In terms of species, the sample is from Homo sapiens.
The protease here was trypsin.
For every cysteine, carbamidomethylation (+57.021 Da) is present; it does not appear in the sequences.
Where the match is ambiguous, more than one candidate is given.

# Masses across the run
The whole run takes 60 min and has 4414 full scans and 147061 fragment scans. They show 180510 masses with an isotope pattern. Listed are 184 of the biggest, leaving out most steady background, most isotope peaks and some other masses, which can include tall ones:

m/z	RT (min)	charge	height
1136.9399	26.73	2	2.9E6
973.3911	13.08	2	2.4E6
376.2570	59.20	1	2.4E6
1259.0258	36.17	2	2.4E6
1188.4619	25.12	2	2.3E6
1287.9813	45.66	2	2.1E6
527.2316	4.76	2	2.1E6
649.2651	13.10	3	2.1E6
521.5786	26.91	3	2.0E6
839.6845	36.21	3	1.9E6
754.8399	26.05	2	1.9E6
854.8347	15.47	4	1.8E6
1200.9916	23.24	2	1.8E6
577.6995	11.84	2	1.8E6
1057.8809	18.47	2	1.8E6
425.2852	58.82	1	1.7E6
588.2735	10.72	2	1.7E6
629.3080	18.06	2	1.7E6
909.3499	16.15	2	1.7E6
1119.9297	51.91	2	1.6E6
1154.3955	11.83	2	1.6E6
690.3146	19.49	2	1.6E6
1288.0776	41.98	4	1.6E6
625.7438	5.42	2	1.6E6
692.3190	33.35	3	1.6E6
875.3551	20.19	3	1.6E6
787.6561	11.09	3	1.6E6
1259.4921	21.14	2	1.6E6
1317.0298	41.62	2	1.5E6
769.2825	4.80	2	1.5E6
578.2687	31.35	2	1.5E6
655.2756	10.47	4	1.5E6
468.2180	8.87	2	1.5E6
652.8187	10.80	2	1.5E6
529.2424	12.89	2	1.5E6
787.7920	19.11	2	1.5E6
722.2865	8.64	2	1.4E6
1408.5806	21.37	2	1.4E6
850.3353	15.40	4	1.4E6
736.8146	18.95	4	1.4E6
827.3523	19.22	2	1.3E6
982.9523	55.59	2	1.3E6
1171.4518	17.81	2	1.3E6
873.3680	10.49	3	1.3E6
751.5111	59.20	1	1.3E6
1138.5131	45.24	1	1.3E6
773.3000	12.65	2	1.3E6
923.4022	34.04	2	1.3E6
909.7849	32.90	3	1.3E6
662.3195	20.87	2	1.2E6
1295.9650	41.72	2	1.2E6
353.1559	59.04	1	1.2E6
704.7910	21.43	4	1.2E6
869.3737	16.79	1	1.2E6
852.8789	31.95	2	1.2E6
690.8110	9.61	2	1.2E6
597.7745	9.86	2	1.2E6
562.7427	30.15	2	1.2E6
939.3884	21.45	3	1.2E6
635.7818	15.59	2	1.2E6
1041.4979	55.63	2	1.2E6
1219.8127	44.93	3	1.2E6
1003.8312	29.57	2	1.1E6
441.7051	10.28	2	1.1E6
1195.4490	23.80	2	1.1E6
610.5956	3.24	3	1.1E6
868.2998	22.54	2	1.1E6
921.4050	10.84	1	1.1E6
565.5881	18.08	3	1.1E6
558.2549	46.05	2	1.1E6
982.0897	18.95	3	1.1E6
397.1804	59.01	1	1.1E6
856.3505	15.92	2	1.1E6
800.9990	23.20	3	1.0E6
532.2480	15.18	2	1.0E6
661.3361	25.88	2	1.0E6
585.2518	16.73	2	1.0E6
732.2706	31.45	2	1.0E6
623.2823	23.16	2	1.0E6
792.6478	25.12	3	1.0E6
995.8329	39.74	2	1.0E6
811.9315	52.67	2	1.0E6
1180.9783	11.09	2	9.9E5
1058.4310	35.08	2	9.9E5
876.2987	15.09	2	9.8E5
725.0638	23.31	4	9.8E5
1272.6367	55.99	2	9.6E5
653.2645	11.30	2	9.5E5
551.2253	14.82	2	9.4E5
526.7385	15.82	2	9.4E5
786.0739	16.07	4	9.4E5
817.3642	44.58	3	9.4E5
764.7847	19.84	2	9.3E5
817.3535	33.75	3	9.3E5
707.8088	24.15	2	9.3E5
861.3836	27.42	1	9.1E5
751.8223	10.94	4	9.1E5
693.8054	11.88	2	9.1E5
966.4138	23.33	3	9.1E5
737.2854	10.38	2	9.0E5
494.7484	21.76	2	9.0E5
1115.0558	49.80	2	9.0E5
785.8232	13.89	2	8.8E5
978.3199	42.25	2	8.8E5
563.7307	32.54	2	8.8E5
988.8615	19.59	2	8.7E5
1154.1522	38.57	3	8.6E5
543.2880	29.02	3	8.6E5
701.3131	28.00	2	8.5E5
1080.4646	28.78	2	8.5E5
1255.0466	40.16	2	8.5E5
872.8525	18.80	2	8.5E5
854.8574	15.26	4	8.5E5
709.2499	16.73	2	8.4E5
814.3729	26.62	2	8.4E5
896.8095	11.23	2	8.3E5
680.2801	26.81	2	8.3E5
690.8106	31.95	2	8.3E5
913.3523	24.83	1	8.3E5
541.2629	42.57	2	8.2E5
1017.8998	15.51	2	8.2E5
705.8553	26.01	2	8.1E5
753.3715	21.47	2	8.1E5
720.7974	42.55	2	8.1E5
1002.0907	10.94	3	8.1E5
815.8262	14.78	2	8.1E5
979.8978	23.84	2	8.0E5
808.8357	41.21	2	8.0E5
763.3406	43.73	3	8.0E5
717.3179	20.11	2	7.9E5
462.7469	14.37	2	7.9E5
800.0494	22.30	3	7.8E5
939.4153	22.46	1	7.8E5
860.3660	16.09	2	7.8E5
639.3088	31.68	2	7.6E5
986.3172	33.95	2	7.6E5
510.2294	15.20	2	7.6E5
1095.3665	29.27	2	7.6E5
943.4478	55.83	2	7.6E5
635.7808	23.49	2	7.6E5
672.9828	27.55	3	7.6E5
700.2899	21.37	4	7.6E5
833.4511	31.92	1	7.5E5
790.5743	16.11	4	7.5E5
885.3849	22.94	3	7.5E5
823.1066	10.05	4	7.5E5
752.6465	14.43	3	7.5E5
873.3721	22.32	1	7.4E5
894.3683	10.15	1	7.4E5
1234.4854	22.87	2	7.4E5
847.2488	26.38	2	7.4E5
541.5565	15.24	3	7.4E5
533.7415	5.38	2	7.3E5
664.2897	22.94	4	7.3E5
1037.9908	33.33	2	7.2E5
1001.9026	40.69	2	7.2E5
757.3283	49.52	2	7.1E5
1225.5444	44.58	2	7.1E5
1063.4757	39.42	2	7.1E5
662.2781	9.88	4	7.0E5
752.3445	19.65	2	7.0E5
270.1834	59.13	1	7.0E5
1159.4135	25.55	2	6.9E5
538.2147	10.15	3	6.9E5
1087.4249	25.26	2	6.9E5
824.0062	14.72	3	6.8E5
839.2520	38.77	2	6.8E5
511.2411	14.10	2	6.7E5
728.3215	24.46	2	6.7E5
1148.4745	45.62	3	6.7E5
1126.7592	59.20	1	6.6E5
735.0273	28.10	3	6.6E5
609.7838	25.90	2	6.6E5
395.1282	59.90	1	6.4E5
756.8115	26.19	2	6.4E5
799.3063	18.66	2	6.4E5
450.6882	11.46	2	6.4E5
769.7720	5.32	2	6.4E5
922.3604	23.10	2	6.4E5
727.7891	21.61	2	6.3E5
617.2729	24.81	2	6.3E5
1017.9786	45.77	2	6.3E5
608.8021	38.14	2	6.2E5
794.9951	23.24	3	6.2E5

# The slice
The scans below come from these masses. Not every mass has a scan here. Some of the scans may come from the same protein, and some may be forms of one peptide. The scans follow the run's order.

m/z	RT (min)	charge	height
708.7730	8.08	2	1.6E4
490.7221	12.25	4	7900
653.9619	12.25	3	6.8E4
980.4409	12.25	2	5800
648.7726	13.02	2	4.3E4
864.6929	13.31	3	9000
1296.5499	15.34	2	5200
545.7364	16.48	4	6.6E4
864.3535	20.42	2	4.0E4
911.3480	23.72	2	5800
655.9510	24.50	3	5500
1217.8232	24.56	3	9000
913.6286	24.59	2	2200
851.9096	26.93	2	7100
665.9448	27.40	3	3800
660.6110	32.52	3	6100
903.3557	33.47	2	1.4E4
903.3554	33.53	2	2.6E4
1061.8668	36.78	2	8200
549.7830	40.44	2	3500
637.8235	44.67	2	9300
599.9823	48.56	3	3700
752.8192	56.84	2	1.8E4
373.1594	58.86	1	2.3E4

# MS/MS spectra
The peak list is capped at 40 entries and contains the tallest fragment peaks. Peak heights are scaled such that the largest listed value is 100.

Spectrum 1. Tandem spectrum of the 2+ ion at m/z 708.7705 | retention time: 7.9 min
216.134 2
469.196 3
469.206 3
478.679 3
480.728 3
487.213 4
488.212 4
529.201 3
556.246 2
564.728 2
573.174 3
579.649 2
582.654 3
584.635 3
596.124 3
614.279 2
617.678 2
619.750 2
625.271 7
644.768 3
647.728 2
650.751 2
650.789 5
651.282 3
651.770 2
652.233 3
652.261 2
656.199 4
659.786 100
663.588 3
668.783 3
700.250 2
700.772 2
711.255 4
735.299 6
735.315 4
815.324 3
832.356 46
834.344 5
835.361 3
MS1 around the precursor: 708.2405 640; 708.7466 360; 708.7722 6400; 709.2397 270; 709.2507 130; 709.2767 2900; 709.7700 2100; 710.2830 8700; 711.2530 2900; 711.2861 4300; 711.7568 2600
Interpretation: S(+79.97)SDSKPPSCSER
Confidence: long shot, 25%
Competing matches: something unlisted - likely, 75%
Protein: Rho GTPase-activating protein 26 (ARHGAP26, Q9UNA1), if the peptide is right
Labelled peaks:
m/z 735.32: y6
m/z 832.36: y7 +P
m/z 480.73: y8^2+ +K
m/z 625.27: y11^2+ +SDS
m/z 815.32: y7-NH3
m/z 487.21: b5-H3PO4
m/z 659.79: p-H3PO4^2+
m/z 700.25: p-NH3^2+
m/z 216.13: internal-SK

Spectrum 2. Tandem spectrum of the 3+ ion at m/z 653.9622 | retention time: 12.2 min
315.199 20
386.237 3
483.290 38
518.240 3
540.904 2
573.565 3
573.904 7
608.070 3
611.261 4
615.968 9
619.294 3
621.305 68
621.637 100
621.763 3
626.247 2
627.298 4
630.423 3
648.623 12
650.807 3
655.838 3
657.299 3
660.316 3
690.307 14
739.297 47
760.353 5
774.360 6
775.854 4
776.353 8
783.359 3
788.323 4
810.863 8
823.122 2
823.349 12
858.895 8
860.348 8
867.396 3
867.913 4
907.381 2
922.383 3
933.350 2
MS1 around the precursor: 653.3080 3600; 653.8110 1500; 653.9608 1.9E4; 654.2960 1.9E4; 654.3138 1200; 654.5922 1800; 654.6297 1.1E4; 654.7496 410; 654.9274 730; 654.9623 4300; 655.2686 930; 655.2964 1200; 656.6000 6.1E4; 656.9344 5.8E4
Interpretation: KLS(+79.97)HDAESEREDPAPAK
Confidence: likely, 75%
Competing matches: KLSHDAES(+79.97)EREDPAPAK - long shot, 15%
Protein: Ras-responsive element-binding protein 1 (RREB1, Q92766)
Labelled peaks, taking the likeliest candidate:
m/z 315.20: y3 +PAK
m/z 386.24: y4 +A
m/z 483.29: y5 +P
m/z 776.35: y14^2+
m/z 573.57: y15^3+ +S(+79.97)
m/z 611.26: y16^3+ +L
m/z 739.30: b12^2+
m/z 823.35: b14^2+ +PA
m/z 907.38: b16^2+ +PA
m/z 810.86: y15-H3PO4^2+
m/z 867.40: y16-H3PO4^2+
m/z 690.31: b12-H3PO4^2+
m/z 774.36: b14-H3PO4^2+
m/z 621.31: p-H3PO4^3+
m/z 621.64: p-H3PO4^3+ iso1

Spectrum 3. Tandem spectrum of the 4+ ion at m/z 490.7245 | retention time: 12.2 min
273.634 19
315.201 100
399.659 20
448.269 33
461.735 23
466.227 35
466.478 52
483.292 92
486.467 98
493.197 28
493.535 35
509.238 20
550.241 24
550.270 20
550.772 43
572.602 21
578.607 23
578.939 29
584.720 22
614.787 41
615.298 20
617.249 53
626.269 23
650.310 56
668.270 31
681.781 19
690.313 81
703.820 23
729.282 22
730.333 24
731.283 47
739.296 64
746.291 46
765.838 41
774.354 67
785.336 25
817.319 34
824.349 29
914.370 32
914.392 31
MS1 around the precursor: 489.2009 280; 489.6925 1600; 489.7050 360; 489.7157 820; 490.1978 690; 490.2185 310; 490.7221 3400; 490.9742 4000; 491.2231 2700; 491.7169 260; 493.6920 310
Interpretation: KLS(+79.97)HDAESEREDPAPAK
Confidence: very likely, 90%
Protein: Ras-responsive element-binding protein 1 (RREB1, Q92766)
Labelled peaks:
m/z 315.20: y3 +PAK
m/z 483.29: y5 +PA
m/z 550.27: y10^2+
m/z 614.79: y11^2+ +E
m/z 650.31: y12^2+ +A
m/z 681.78: b11^2+
m/z 739.30: b12^2+ +D
m/z 493.20: b12^3+
m/z 448.27: b4-H3PO4
m/z 690.31: b12-H3PO4^2+
m/z 774.35: b14-H3PO4^2+
m/z 466.23: p-H3PO4^4+
m/z 486.47: p-NH3^4+
m/z 466.48: p-H3PO4^4+ iso1
m/z 493.54: b12^3+ iso1

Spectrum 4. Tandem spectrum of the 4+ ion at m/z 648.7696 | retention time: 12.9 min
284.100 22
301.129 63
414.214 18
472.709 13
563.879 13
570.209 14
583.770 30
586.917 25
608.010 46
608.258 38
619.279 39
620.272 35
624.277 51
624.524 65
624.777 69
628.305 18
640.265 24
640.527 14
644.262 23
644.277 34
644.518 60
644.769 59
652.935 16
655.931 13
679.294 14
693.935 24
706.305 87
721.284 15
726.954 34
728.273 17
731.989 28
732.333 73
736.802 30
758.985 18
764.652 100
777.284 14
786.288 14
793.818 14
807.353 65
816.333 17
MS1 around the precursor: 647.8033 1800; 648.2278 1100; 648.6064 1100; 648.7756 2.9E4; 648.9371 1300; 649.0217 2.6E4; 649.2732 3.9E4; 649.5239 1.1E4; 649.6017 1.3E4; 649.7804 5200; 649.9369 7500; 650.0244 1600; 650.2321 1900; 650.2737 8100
Interpretation: YHLVDKEHDS(+79.97)AEGSHTSGQSN(+0.98)GR
Confidence: long shot, 30%
Competing matches: something unlisted - likely, 70%
Protein: Protein argonaute-2 (AGO2, Q9UKV8), if the peptide is right
Labelled peaks:
m/z 619.28: y6
m/z 706.31: y7 +S
m/z 807.35: y8 +T
m/z 472.71: y9^2+ +H
m/z 644.77: y13^2+
m/z 728.27: y14^2+ +S(+79.97)
m/z 693.94: y19^3+
m/z 726.95: y20^3+ +V
m/z 764.65: y21^3+ +L
m/z 301.13: b2 +YH
m/z 414.21: b3 +L
m/z 628.31: b5 +VD
m/z 679.29: y14-H3PO4^2+
m/z 736.80: y15-H3PO4^2+
m/z 777.28: y15-NH3^2+
m/z 644.26: b10-NH3^2+
m/z 732.33: b13-H3PO4^2+
m/z 624.28: p-H3PO4^4+
m/z 644.28: p-H2O^4+
m/z 644.52: p-NH3^4+
m/z 624.52: p-H3PO4^4+ iso1
m/z 624.78: p-H3PO4^4+ iso2

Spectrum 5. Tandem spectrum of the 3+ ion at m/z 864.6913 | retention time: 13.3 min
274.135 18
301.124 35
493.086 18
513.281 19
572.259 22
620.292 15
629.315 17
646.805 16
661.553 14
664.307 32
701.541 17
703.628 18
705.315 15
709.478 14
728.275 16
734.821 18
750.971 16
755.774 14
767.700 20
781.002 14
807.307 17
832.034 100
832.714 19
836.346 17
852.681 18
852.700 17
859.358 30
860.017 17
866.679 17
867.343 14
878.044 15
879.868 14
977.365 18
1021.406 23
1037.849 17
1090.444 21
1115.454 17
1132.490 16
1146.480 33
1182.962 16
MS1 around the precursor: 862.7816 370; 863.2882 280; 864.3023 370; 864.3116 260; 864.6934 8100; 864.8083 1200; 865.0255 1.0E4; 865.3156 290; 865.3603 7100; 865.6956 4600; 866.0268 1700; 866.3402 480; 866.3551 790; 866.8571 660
Interpretation: YHLVDKEHDS(+79.97)AEGSHTSGQSN(+0.98)GR
Confidence: long shot, 15%
Competing matches: YHLVDKEHDSAEGS(+79.97)HTSGQSNGR via the M+1 peak - long shot, 10%; EGNPSTTACDSQDEGRPCSMKHK - long shot, 10%; something unlisted - likely, 65%
Protein: Protein argonaute-2 (AGO2, Q9UKV8), if the peptide is right
Labelled peaks, taking the likeliest candidate:
m/z 728.28: y14^2+
m/z 1146.48: y21^2+
m/z 301.12: b2 +YH
m/z 513.28: b4 +LV
m/z 832.03: p-H3PO4^3+

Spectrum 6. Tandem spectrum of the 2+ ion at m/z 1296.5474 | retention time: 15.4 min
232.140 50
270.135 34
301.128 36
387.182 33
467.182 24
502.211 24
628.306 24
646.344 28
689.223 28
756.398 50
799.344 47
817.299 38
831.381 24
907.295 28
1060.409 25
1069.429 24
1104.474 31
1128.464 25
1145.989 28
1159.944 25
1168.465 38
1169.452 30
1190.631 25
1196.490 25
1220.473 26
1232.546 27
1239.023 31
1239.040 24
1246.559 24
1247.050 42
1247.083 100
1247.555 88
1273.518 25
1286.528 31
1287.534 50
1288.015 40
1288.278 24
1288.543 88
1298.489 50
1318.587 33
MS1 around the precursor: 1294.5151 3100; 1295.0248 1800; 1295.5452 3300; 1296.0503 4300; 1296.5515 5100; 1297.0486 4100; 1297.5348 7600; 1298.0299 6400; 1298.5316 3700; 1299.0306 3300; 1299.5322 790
Interpretation: no confident match

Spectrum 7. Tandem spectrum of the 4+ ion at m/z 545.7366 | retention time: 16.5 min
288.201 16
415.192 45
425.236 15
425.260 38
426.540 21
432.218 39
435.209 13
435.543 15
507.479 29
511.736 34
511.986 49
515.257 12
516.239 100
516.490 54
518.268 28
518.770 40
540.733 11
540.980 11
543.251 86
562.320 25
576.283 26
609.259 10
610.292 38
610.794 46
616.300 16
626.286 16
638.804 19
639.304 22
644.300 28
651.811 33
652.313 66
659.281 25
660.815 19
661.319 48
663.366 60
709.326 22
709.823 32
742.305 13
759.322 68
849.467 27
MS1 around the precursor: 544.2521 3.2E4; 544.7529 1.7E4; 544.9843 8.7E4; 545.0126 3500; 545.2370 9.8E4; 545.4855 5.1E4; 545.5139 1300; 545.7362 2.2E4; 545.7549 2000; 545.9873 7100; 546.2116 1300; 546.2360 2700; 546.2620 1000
Interpretation: no peptide assigned

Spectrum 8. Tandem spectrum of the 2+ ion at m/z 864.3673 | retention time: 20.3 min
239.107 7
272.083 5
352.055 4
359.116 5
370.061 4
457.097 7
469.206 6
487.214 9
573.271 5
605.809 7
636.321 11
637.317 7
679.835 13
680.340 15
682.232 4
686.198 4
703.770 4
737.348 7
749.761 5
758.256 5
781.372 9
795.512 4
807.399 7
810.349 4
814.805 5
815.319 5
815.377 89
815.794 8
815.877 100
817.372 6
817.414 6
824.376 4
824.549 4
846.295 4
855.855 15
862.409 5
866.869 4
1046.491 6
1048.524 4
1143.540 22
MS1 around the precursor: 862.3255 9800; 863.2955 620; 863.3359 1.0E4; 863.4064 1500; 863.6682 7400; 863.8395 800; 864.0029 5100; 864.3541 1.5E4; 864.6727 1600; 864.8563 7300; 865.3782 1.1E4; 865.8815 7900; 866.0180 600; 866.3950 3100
Interpretation: S(+79.97)SDSKPPSCSERPLT
Confidence: toss-up, 50%
Competing matches: SS(+79.97)DSKPPSCSERPLT - toss-up, 40%
Protein: Rho GTPase-activating protein 26 (ARHGAP26, Q9UNA1)
Labelled peaks, taking the likeliest candidate:
m/z 862.41: y7
m/z 1046.49: y9 +PS
m/z 1143.54: y10 +P
m/z 636.32: y11^2+ +K
m/z 679.84: y12^2+ +S
m/z 737.35: y13^2+ +D
m/z 370.06: b3 +S(+79.97)SD
m/z 457.10: b4 +S
m/z 682.23: b6 +KP
m/z 272.08: b3-H3PO4
m/z 352.06: b3-H2O
m/z 359.12: b4-H3PO4
m/z 487.21: b5-H3PO4
m/z 815.38: p-H3PO4^2+
m/z 855.86: p-NH3^2+
m/z 680.34: y12^2+ iso1
m/z 815.88: p-H3PO4^2+ iso1

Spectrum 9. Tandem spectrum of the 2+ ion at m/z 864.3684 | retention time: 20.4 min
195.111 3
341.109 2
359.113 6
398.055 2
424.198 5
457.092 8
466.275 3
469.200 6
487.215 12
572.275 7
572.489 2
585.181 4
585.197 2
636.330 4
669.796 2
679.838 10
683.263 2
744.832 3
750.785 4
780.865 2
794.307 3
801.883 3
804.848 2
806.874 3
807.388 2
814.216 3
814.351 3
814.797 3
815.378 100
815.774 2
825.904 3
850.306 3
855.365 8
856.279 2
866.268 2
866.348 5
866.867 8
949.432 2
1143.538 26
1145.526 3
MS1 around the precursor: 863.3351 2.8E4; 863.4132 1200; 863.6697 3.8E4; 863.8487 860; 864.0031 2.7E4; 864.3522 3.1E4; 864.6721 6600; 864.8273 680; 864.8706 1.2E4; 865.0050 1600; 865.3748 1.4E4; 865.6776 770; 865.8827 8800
Interpretation: S(+79.97)SDSKPPSCSERPLT
Confidence: likely, 70%
Competing matches: something unlisted - long shot, 30%
Protein: Rho GTPase-activating protein 26 (ARHGAP26, Q9UNA1), if the peptide is right
Labelled peaks:
m/z 949.43: y8
m/z 1143.54: y10 +PP
m/z 572.28: y10^2+
m/z 636.33: y11^2+ +K
m/z 679.84: y12^2+ +S
m/z 780.87: y14^2+ +SD
m/z 457.09: b4
m/z 585.20: b5 +K
m/z 804.85: b14^2+
m/z 359.11: b4-H3PO4
m/z 487.22: b5-H3PO4
m/z 815.38: p-H3PO4^2+
m/z 855.37: p-H2O^2+
m/z 195.11: internal-PP

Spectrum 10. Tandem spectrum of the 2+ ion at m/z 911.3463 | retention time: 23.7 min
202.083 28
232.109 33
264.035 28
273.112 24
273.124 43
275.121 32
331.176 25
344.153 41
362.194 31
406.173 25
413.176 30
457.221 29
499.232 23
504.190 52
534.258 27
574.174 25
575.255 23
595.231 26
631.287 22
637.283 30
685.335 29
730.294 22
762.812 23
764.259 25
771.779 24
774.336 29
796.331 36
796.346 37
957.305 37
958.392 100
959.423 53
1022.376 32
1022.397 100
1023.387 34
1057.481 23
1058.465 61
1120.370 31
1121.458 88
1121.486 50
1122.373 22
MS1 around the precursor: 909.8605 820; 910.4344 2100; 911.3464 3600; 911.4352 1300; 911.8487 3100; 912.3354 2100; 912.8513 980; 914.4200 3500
Interpretation: NSAACVVYEDM(+15.99)SHS(+79.97)R
Confidence: toss-up, 60%
Competing matches: NSAACVVYEDM(+15.99)S(+79.97)HSR - long shot, 35%
Protein: T-cell antigen CD7 (CD7, P09564)
Labelled peaks, taking the likeliest candidate:
m/z 957.31: y7
m/z 1120.37: y8 +Y
m/z 202.08: b2 +NS
m/z 273.12: b3 +A
m/z 344.15: b4 +A
m/z 504.19: b5 +C
m/z 730.29: y6-H3PO4
m/z 1022.40: y8-H3PO4
m/z 1121.46: y9-H3PO4

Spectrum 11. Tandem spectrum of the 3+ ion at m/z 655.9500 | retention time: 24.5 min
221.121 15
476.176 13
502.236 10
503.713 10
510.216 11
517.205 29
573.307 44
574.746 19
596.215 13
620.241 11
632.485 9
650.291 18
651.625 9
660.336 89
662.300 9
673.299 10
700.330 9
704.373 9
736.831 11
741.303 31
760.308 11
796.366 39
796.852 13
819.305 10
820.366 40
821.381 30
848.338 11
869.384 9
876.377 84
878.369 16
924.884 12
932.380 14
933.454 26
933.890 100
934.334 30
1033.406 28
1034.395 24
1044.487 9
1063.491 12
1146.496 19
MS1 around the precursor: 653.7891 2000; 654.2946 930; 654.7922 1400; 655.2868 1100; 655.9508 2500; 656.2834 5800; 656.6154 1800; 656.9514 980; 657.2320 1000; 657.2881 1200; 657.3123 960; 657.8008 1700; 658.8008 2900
Interpretation: VDCTQHYELCSGNQVR
Confidence: near certain, 99%
Protein: Thioredoxin domain-containing protein 5 (TXNDC5, Q8NBS9)
Labelled peaks:
m/z 573.31: y5
m/z 660.34: y6 +S
m/z 820.37: y7 +C
m/z 933.45: y8 +L
m/z 796.37: y13^2+
m/z 876.38: y14^2+ +C
m/z 933.89: y15^2+ +D
m/z 476.18: b4
m/z 741.30: b6 +QH
m/z 1033.41: b8 +YE
m/z 517.21: b8^2+
m/z 1146.50: b9 +L
m/z 1044.49: y9-H2O
m/z 673.30: y11-NH3^2+
m/z 736.83: y12-H2O^2+
m/z 924.88: y15-H2O^2+
m/z 650.29: p-NH3^3+

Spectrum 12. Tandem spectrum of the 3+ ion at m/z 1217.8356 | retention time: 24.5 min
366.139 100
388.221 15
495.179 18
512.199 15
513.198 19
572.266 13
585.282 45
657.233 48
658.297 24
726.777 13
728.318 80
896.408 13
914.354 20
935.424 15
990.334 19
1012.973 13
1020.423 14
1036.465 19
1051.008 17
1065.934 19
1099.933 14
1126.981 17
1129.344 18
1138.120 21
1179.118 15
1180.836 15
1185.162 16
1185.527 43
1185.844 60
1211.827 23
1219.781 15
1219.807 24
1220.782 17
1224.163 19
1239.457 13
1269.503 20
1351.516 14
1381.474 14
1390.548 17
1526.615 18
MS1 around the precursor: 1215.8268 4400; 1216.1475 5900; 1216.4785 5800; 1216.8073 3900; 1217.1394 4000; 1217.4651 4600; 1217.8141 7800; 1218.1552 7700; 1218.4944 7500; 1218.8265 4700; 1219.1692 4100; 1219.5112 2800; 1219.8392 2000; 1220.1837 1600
Interpretation: LQTAEDNTQDEVAGAPADHHGPSDEEQGS(+79.97)PPEDK
Confidence: toss-up, 45%
Competing matches: LQTAEDNTQDEVAGAPADHHGPS(+79.97)DEEQGSPPEDK - long shot, 5%; something unlisted - toss-up, 50%
Protein: Ras-responsive element-binding protein 1 (RREB1, Q92766), if the peptide is right
Labelled peaks, taking the likeliest candidate:
m/z 585.28: y5
m/z 658.30: b6
m/z 1185.16: p-H3PO4^3+
m/z 1211.83: p-H2O^3+

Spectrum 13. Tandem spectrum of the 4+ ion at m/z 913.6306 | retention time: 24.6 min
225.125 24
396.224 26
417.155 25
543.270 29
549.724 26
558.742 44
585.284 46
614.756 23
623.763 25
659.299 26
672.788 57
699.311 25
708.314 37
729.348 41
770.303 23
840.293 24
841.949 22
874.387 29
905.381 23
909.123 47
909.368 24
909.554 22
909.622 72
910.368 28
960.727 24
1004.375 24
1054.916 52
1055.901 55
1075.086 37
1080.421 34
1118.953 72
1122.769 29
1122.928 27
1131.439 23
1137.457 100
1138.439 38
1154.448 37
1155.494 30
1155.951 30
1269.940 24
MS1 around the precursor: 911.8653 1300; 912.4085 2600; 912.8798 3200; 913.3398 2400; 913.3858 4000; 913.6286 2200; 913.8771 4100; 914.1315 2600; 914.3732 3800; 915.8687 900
Interpretation: LQTAEDNTQDEVAGAPADHHGPS(+79.97)DEEQGSPPEDK
Confidence: toss-up, 50%
Competing matches: LQTAEDNTQDEVAGAPADHHGPSDEEQGS(+79.97)PPEDK - long shot, 10%; something unlisted - toss-up, 40%
Protein: Ras-responsive element-binding protein 1 (RREB1, Q92766), if the peptide is right
Labelled peaks, taking the likeliest candidate:
m/z 585.28: y5
m/z 729.35: y7 +GS
m/z 1054.92: y19^2+
m/z 1118.95: y21^2+ +GA
m/z 1154.45: y22^2+ +A
m/z 960.73: y27^3+
m/z 1137.46: y32^3+
m/z 543.27: b5
m/z 549.72: y10-NH3^2+
m/z 225.13: b2-NH3
m/z 396.22: b4-H2O
m/z 909.12: p-H2O^4+
m/z 909.37: p-NH3^4+
m/z 909.62: p-NH3^4+ iso1

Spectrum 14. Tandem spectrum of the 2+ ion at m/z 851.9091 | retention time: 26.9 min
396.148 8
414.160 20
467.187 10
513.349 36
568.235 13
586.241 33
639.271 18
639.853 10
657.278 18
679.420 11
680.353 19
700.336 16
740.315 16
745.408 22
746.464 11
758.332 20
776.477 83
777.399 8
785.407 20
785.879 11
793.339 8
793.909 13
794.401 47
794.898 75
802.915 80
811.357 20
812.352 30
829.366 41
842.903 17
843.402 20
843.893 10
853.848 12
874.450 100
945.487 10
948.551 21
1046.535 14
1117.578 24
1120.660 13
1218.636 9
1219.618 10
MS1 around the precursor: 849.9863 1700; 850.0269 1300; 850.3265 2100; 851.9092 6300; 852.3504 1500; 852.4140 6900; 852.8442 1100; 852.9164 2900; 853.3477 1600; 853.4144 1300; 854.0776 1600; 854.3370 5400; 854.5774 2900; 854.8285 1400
Interpretation: DPNSATATAPPS(+79.97)PLKR
Confidence: near certain, 99%
Protein: Ras-responsive element-binding protein 1 (RREB1, Q92766)
Labelled peaks:
m/z 513.35: y4
m/z 680.35: y5 +S(+79.97)
m/z 777.40: y6 +P
m/z 874.45: y7 +P
m/z 945.49: y8 +A
m/z 1046.54: y9 +T
m/z 1117.58: y10 +A
m/z 1218.64: y11 +T
m/z 794.40: y15^2+
m/z 414.16: b4
m/z 586.24: b6 +AT
m/z 657.28: b7 +A
m/z 758.33: b8 +T
m/z 829.37: b9 +A
m/z 679.42: y6-H3PO4
m/z 776.48: y7-H3PO4
m/z 948.55: y9-H3PO4
m/z 1120.66: y11-H3PO4
m/z 639.85: y13-H3PO4^2+
m/z 745.41: y15-H3PO4^2+
m/z 785.88: y15-NH3^2+
m/z 396.15: b4-H2O
m/z 467.19: b5-H2O
m/z 568.24: b6-H2O
m/z 639.27: b7-H2O
m/z 740.32: b8-H2O
m/z 811.36: b9-H2O
m/z 812.35: b9-NH3
m/z 802.92: p-H3PO4^2+
m/z 842.90: p-H2O^2+
m/z 843.40: p-NH3^2+
m/z 700.34: internal-PPS(+79.97)PLK
m/z 794.90: y15^2+ iso1

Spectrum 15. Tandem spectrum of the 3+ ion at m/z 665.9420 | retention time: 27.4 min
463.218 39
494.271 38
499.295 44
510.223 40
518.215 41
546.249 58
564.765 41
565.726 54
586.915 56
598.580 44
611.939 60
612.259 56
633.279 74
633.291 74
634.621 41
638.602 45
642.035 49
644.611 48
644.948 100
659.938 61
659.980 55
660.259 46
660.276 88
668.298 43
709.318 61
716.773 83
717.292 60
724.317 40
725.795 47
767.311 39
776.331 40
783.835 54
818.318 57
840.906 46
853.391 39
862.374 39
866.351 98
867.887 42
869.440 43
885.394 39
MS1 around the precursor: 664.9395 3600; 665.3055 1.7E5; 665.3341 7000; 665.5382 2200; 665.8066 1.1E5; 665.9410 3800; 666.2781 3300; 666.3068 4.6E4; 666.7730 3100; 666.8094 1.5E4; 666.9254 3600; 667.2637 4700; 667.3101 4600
Interpretation: YGLETHM(+15.99)ETHS(+79.97)DNPLR
Confidence: likely, 65%
Competing matches: YGLETHM(+15.99)ET(+79.97)HSDNPLR - long shot, 20%; something unlisted - long shot, 15%
Protein: Ras-responsive element-binding protein 1 (RREB1, Q92766)
Labelled peaks, taking the likeliest candidate:
m/z 499.30: y4
m/z 510.22: y8^2+
m/z 767.31: y12^2+
m/z 463.22: b4
m/z 565.73: y9-H2O^2+
m/z 867.89: y15-H3PO4^2+
m/z 546.25: b5-H2O
m/z 862.37: b15-H3PO4^2+
m/z 633.29: p-H3PO4^3+
m/z 644.61: p-CH4SO^3+
m/z 659.94: p-H2O^3+
m/z 660.28: p-NH3^3+
m/z 644.95: p-CH4SO^3+ iso1

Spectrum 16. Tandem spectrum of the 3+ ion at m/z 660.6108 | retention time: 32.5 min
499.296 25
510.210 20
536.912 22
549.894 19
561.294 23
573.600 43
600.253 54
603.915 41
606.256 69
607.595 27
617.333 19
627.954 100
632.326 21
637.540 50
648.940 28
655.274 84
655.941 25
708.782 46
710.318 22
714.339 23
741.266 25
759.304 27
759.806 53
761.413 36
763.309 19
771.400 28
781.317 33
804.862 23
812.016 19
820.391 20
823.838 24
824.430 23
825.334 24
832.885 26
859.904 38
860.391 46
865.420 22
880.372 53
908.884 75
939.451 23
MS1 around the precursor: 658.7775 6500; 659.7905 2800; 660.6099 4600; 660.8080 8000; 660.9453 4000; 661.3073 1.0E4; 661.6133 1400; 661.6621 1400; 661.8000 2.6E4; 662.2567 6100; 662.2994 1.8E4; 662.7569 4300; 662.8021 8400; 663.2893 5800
Interpretation: YGLETHMETHS(+79.97)DNPLR
Confidence: near certain, 98%
Protein: Ras-responsive element-binding protein 1 (RREB1, Q92766)
Labelled peaks:
m/z 499.30: y4
m/z 781.32: y6 +S(+79.97)D
m/z 510.21: y8^2+ +TH
m/z 708.78: y11^2+ +HME
m/z 759.30: y12^2+ +T
m/z 823.84: y13^2+ +E
m/z 880.37: y14^2+ +L
m/z 908.88: y15^2+ +G
m/z 606.26: y15^3+
m/z 600.25: b10^2+
m/z 741.27: b12^2+ +S(+79.97)D
m/z 763.31: y6-H2O
m/z 820.39: y7-H3PO4
m/z 710.32: y12-H3PO4^2+
m/z 859.90: y15-H3PO4^2+
m/z 627.95: p-H3PO4^3+

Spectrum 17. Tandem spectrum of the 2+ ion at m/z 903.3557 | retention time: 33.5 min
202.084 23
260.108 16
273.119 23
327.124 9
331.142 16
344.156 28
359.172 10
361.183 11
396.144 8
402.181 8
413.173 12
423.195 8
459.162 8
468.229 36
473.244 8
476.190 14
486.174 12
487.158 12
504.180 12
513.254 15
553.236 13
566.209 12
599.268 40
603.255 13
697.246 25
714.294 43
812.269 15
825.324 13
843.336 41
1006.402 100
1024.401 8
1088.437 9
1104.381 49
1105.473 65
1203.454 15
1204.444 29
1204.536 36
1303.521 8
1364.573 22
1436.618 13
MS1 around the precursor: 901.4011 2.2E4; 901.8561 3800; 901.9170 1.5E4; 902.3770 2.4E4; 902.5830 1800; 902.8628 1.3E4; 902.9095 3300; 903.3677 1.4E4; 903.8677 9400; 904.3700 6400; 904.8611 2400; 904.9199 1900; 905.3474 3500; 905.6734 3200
Interpretation: NSAACVVYEDMSHS(+79.97)R
Confidence: likely, 80%
Competing matches: NSAACVVYEDMS(+79.97)HSR - long shot, 15%
Protein: T-cell antigen CD7 (CD7, P09564)
Labelled peaks, taking the likeliest candidate:
m/z 566.21: y4
m/z 697.25: y5 +M
m/z 812.27: y6 +D
m/z 1104.38: y8 +YE
m/z 1203.45: y9 +V
m/z 202.08: b2 +NS
m/z 273.12: b3 +A
m/z 344.16: b4 +A
m/z 504.18: b5 +C
m/z 603.26: b6 +V
m/z 468.23: y4-H3PO4
m/z 599.27: y5-H3PO4
m/z 714.29: y6-H3PO4
m/z 843.34: y7-H3PO4
m/z 1006.40: y8-H3PO4
m/z 1105.47: y9-H3PO4
m/z 553.24: y9-H3PO4^2+
m/z 1204.54: y10-H3PO4
m/z 1364.57: y11-H3PO4
m/z 327.12: b4-NH3
m/z 486.17: b5-H2O
m/z 487.16: b5-NH3
m/z 476.19: a5
m/z 260.11: internal-CV
m/z 331.14: internal-ACV
m/z 359.17: internal-CVV
m/z 402.18: internal-AACV

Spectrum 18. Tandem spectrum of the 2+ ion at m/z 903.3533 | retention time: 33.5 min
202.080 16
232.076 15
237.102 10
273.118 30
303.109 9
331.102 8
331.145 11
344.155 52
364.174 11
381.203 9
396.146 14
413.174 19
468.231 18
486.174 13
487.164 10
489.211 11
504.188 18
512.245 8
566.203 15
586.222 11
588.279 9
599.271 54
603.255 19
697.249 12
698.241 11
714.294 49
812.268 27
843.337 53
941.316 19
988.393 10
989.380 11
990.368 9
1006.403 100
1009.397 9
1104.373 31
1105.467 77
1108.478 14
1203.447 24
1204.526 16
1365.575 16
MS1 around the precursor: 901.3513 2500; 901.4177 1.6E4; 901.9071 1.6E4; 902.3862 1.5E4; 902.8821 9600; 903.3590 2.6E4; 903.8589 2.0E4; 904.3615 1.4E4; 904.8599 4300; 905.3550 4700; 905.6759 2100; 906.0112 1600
Interpretation: NSAACVVYEDMSHS(+79.97)R
Confidence: very likely, 90%
Competing matches: NSAACVVYEDMS(+79.97)HSR - long shot, 10%
Protein: T-cell antigen CD7 (CD7, P09564)
Labelled peaks, taking the likeliest candidate:
m/z 566.20: y4
m/z 697.25: y5 +M
m/z 812.27: y6 +D
m/z 941.32: y7 +E
m/z 1104.37: y8 +Y
m/z 1203.45: y9 +V
m/z 202.08: b2 +NS
m/z 273.12: b3 +A
m/z 344.16: b4 +A
m/z 504.19: b5 +C
m/z 603.26: b6 +V
m/z 381.20: y3-H3PO4
m/z 468.23: y4-H3PO4
m/z 599.27: y5-H3PO4
m/z 714.29: y6-H3PO4
m/z 843.34: y7-H3PO4
m/z 1006.40: y8-H3PO4
m/z 1105.47: y9-H3PO4
m/z 1204.53: y10-H3PO4
m/z 486.17: b5-H2O
m/z 487.16: b5-NH3
m/z 586.22: b6-NH3
m/z 232.08: internal-AC
m/z 303.11: internal-AAC
m/z 331.15: internal-ACV

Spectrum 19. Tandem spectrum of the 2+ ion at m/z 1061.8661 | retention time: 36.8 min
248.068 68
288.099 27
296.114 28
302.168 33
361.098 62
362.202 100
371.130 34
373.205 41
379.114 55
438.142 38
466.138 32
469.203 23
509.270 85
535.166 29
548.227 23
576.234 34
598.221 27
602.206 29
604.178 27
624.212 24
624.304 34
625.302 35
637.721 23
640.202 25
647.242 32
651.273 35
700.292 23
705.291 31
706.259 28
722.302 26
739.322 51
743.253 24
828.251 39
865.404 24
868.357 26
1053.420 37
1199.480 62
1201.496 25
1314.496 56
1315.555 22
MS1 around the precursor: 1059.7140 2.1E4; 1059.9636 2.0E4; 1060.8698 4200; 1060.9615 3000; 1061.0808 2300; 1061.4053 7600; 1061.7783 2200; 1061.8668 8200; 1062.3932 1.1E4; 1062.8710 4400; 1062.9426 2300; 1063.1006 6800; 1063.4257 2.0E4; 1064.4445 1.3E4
Interpretation: CSMSSSADFS(+79.97)DEDDFSQK
Confidence: near certain, 99%
Protein: Isoform 6 of Dystonin (DST, Q03001-11)
Labelled peaks:
m/z 362.20: y3 +SQK
m/z 509.27: y4 +F
m/z 624.30: y5 +D
m/z 739.32: y6 +D
m/z 868.36: y7 +E
m/z 248.07: b2 +CS
m/z 379.11: b3 +M
m/z 466.14: b4 +S
m/z 640.20: b6 +SS
m/z 722.30: y6-NH3
m/z 1199.48: y10-H3PO4
m/z 1314.50: y11-H3PO4
m/z 361.10: b3-H2O
m/z 535.17: b5-H2O
m/z 438.14: a4

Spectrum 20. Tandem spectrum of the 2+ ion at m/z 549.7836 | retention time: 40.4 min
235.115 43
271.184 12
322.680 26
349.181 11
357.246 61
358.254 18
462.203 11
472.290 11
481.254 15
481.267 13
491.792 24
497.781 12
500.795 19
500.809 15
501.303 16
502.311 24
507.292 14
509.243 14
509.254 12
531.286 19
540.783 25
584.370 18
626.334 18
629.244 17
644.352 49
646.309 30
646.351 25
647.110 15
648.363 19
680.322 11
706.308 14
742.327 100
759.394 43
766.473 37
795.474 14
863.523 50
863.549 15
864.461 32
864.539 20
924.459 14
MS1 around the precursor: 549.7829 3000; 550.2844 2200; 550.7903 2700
Interpretation: HPS(+79.97)LGGLPIK
Confidence: near certain, 99%
Protein: Phospholipid-transporting ATPase VD (ATP10D, Q9P241)
Labelled peaks:
m/z 357.25: y3 +PIK
m/z 584.37: y6 +GGL
m/z 864.46: y8 +S(+79.97)L
m/z 481.25: y9^2+ +P
m/z 235.12: b2 +HP
m/z 629.24: b6
m/z 742.33: b7 +L
m/z 766.47: y8-H3PO4
m/z 863.52: y9-H3PO4
m/z 644.35: b7-H3PO4
m/z 322.68: b7-H3PO4^2+
m/z 500.80: p-H3PO4^2+
m/z 540.78: p-H2O^2+

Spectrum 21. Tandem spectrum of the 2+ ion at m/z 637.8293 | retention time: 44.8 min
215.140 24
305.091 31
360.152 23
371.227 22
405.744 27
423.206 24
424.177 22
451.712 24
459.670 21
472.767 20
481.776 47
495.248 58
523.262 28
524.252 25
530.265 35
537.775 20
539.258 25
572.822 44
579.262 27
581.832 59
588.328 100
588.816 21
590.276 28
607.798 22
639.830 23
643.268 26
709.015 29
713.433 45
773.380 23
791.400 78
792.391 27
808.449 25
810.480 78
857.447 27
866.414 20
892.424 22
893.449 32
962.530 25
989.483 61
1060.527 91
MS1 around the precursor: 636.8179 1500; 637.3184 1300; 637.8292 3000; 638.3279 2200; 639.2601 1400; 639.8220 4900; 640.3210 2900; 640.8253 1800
Interpretation: TLAPTWEELSK
Confidence: likely, 80%
Competing matches: something unlisted - long shot, 20%
Protein: Thioredoxin domain-containing protein 5 (TXNDC5, Q8NBS9), if the peptide is right
Labelled peaks:
m/z 791.40: y6
m/z 892.42: y7 +T
m/z 989.48: y8 +P
m/z 495.25: y8^2+
m/z 1060.53: y9 +A
m/z 215.14: b2 +TL
m/z 773.38: y6-H2O
m/z 643.27: internal-PTWEE

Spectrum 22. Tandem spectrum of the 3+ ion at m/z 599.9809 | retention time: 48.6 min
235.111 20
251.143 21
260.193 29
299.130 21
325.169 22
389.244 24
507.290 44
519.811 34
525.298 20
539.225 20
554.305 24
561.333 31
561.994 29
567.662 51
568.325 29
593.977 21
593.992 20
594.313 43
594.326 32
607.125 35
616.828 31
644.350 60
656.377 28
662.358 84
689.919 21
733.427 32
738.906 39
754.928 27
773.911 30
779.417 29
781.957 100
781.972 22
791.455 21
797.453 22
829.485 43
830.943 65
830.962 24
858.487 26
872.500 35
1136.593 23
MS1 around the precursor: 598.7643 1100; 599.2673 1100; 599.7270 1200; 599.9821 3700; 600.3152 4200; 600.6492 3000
Interpretation: HPSLGGLPIKS(+79.97)LEEIK
Confidence: very likely, 90%
Protein: Phospholipid-transporting ATPase VD (ATP10D, Q9P241)
Labelled peaks:
m/z 260.19: y2 +IK
m/z 389.24: y3 +E
m/z 1136.59: y9
m/z 738.91: y13^2+
m/z 830.94: y15^2+ +PS
m/z 662.36: b7
m/z 872.50: b9 +PI
m/z 519.81: y9-H3PO4^2+
m/z 616.83: y10-NH3^2+
m/z 689.92: y13-H3PO4^2+
m/z 733.43: y14-H3PO4^2+
m/z 773.91: y14-NH3^2+
m/z 781.96: y15-H3PO4^2+
m/z 644.35: b7-H2O
m/z 656.38: b13-H3PO4^2+
m/z 593.99: p-H2O^3+
m/z 594.31: p-NH3^3+
m/z 525.30: internal-PSLGGL
m/z 594.33: p-H2O^3+ iso1

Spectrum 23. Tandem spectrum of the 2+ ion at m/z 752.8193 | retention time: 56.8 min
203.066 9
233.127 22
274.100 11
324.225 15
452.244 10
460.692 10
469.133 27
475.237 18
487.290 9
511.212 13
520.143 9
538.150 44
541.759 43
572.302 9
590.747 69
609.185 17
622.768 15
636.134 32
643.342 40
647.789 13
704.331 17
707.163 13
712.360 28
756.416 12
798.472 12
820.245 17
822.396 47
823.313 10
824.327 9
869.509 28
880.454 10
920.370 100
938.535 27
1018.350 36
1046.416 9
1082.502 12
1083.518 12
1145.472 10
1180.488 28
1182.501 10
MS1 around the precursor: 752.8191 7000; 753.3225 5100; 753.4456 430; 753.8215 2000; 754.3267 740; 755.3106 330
Interpretation: LLPYPTLAS(+79.97)PAS(+79.97)D
Confidence: near certain, 99%
Protein: TCF3 fusion partner (TFPT, P0C1Z6)
Labelled peaks:
m/z 469.13: y4
m/z 636.13: y5 +S(+79.97)
m/z 707.16: y6 +A
m/z 820.25: y7 +L
m/z 1018.35: y9 +PT
m/z 324.23: b3 +LLP
m/z 487.29: b4 +Y
m/z 798.47: b7 +PTL
m/z 869.51: b8 +A
m/z 203.07: y2-H3PO4
m/z 274.10: y3-H3PO4
m/z 538.15: y5-H3PO4
m/z 609.19: y6-H3PO4
m/z 823.31: y8-H3PO4
m/z 920.37: y9-H3PO4
m/z 1180.49: y11-H3PO4
m/z 938.54: b9-H3PO4
m/z 572.30: internal-PYPTL
m/z 643.34: internal-PYPTLA

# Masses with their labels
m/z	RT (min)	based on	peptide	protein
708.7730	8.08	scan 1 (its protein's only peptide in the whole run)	S(+79.97)SDSKPPSCSER (only a guess)	ARHGAP26, if the peptide is right (rests on one peptide)
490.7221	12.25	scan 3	KLS(+79.97)HDAESEREDPAPAK	RREB1
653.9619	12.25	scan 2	KLS(+79.97)HDAESEREDPAPAK (site uncertain)	RREB1
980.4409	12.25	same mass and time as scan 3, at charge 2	KLS(+79.97)HDAESEREDPAPAK	RREB1
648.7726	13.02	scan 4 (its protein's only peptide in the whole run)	YHLVDKEHDS(+79.97)AEGSHTSGQSN(+0.98)GR (only a guess)	AGO2, if the peptide is right (rests on one peptide)
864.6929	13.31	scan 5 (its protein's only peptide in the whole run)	YHLVDKEHDS(+79.97)AEGSHTSGQSN(+0.98)GR (only a guess)	AGO2, if the peptide is right (rests on one peptide)
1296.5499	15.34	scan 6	unassigned	-
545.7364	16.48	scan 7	unassigned	-
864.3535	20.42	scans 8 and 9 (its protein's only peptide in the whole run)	S(+79.97)SDSKPPSCSERPLT (uncertain)	ARHGAP26, if the peptide is right (rests on one peptide)
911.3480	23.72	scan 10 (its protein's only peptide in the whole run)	NSAACVVYEDM(+15.99)SHS(+79.97)R (site uncertain)	CD7 (rests on one peptide)
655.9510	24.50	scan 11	VDCTQHYELCSGNQVR	TXNDC5
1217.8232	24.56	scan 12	LQTAEDNTQDEVAGAPADHHGPSDEEQGS(+79.97)PPEDK (only a guess)	RREB1, if the peptide is right
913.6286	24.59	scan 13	LQTAEDNTQDEVAGAPADHHGPS(+79.97)DEEQGSPPEDK (only a guess)	RREB1, if the peptide is right
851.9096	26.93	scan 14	DPNSATATAPPS(+79.97)PLKR	RREB1
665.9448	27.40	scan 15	YGLETHM(+15.99)ETHS(+79.97)DNPLR (site uncertain)	RREB1
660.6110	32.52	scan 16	YGLETHMETHS(+79.97)DNPLR	RREB1
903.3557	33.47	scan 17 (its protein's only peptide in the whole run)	NSAACVVYEDMSHS(+79.97)R (site uncertain)	CD7 (rests on one peptide)
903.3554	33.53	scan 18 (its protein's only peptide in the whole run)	NSAACVVYEDMSHS(+79.97)R (site uncertain)	CD7 (rests on one peptide)
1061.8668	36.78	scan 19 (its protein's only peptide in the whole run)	CSMSSSADFS(+79.97)DEDDFSQK	DST (rests on one peptide)
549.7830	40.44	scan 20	HPS(+79.97)LGGLPIK	ATP10D
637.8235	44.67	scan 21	TLAPTWEELSK (uncertain)	TXNDC5, if the peptide is right
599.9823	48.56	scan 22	HPSLGGLPIKS(+79.97)LEEIK	ATP10D
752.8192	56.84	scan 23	LLPYPTLAS(+79.97)PAS(+79.97)D	TFPT
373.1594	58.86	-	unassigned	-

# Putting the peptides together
- Scans 2, 3, 14, 15 and 16: 3 peptides of Ras-responsive element-binding protein 1 (RREB1, Q92766). These scans cover residues 150-165, 173-189 and 221-236 of its 1687 residues. Scans 12 and 13 may belong here too.
- Scans 20 and 22: 2 peptides of Phospholipid-transporting ATPase VD (ATP10D, Q9P241). These scans cover residues 611-626 of its 1426 residues.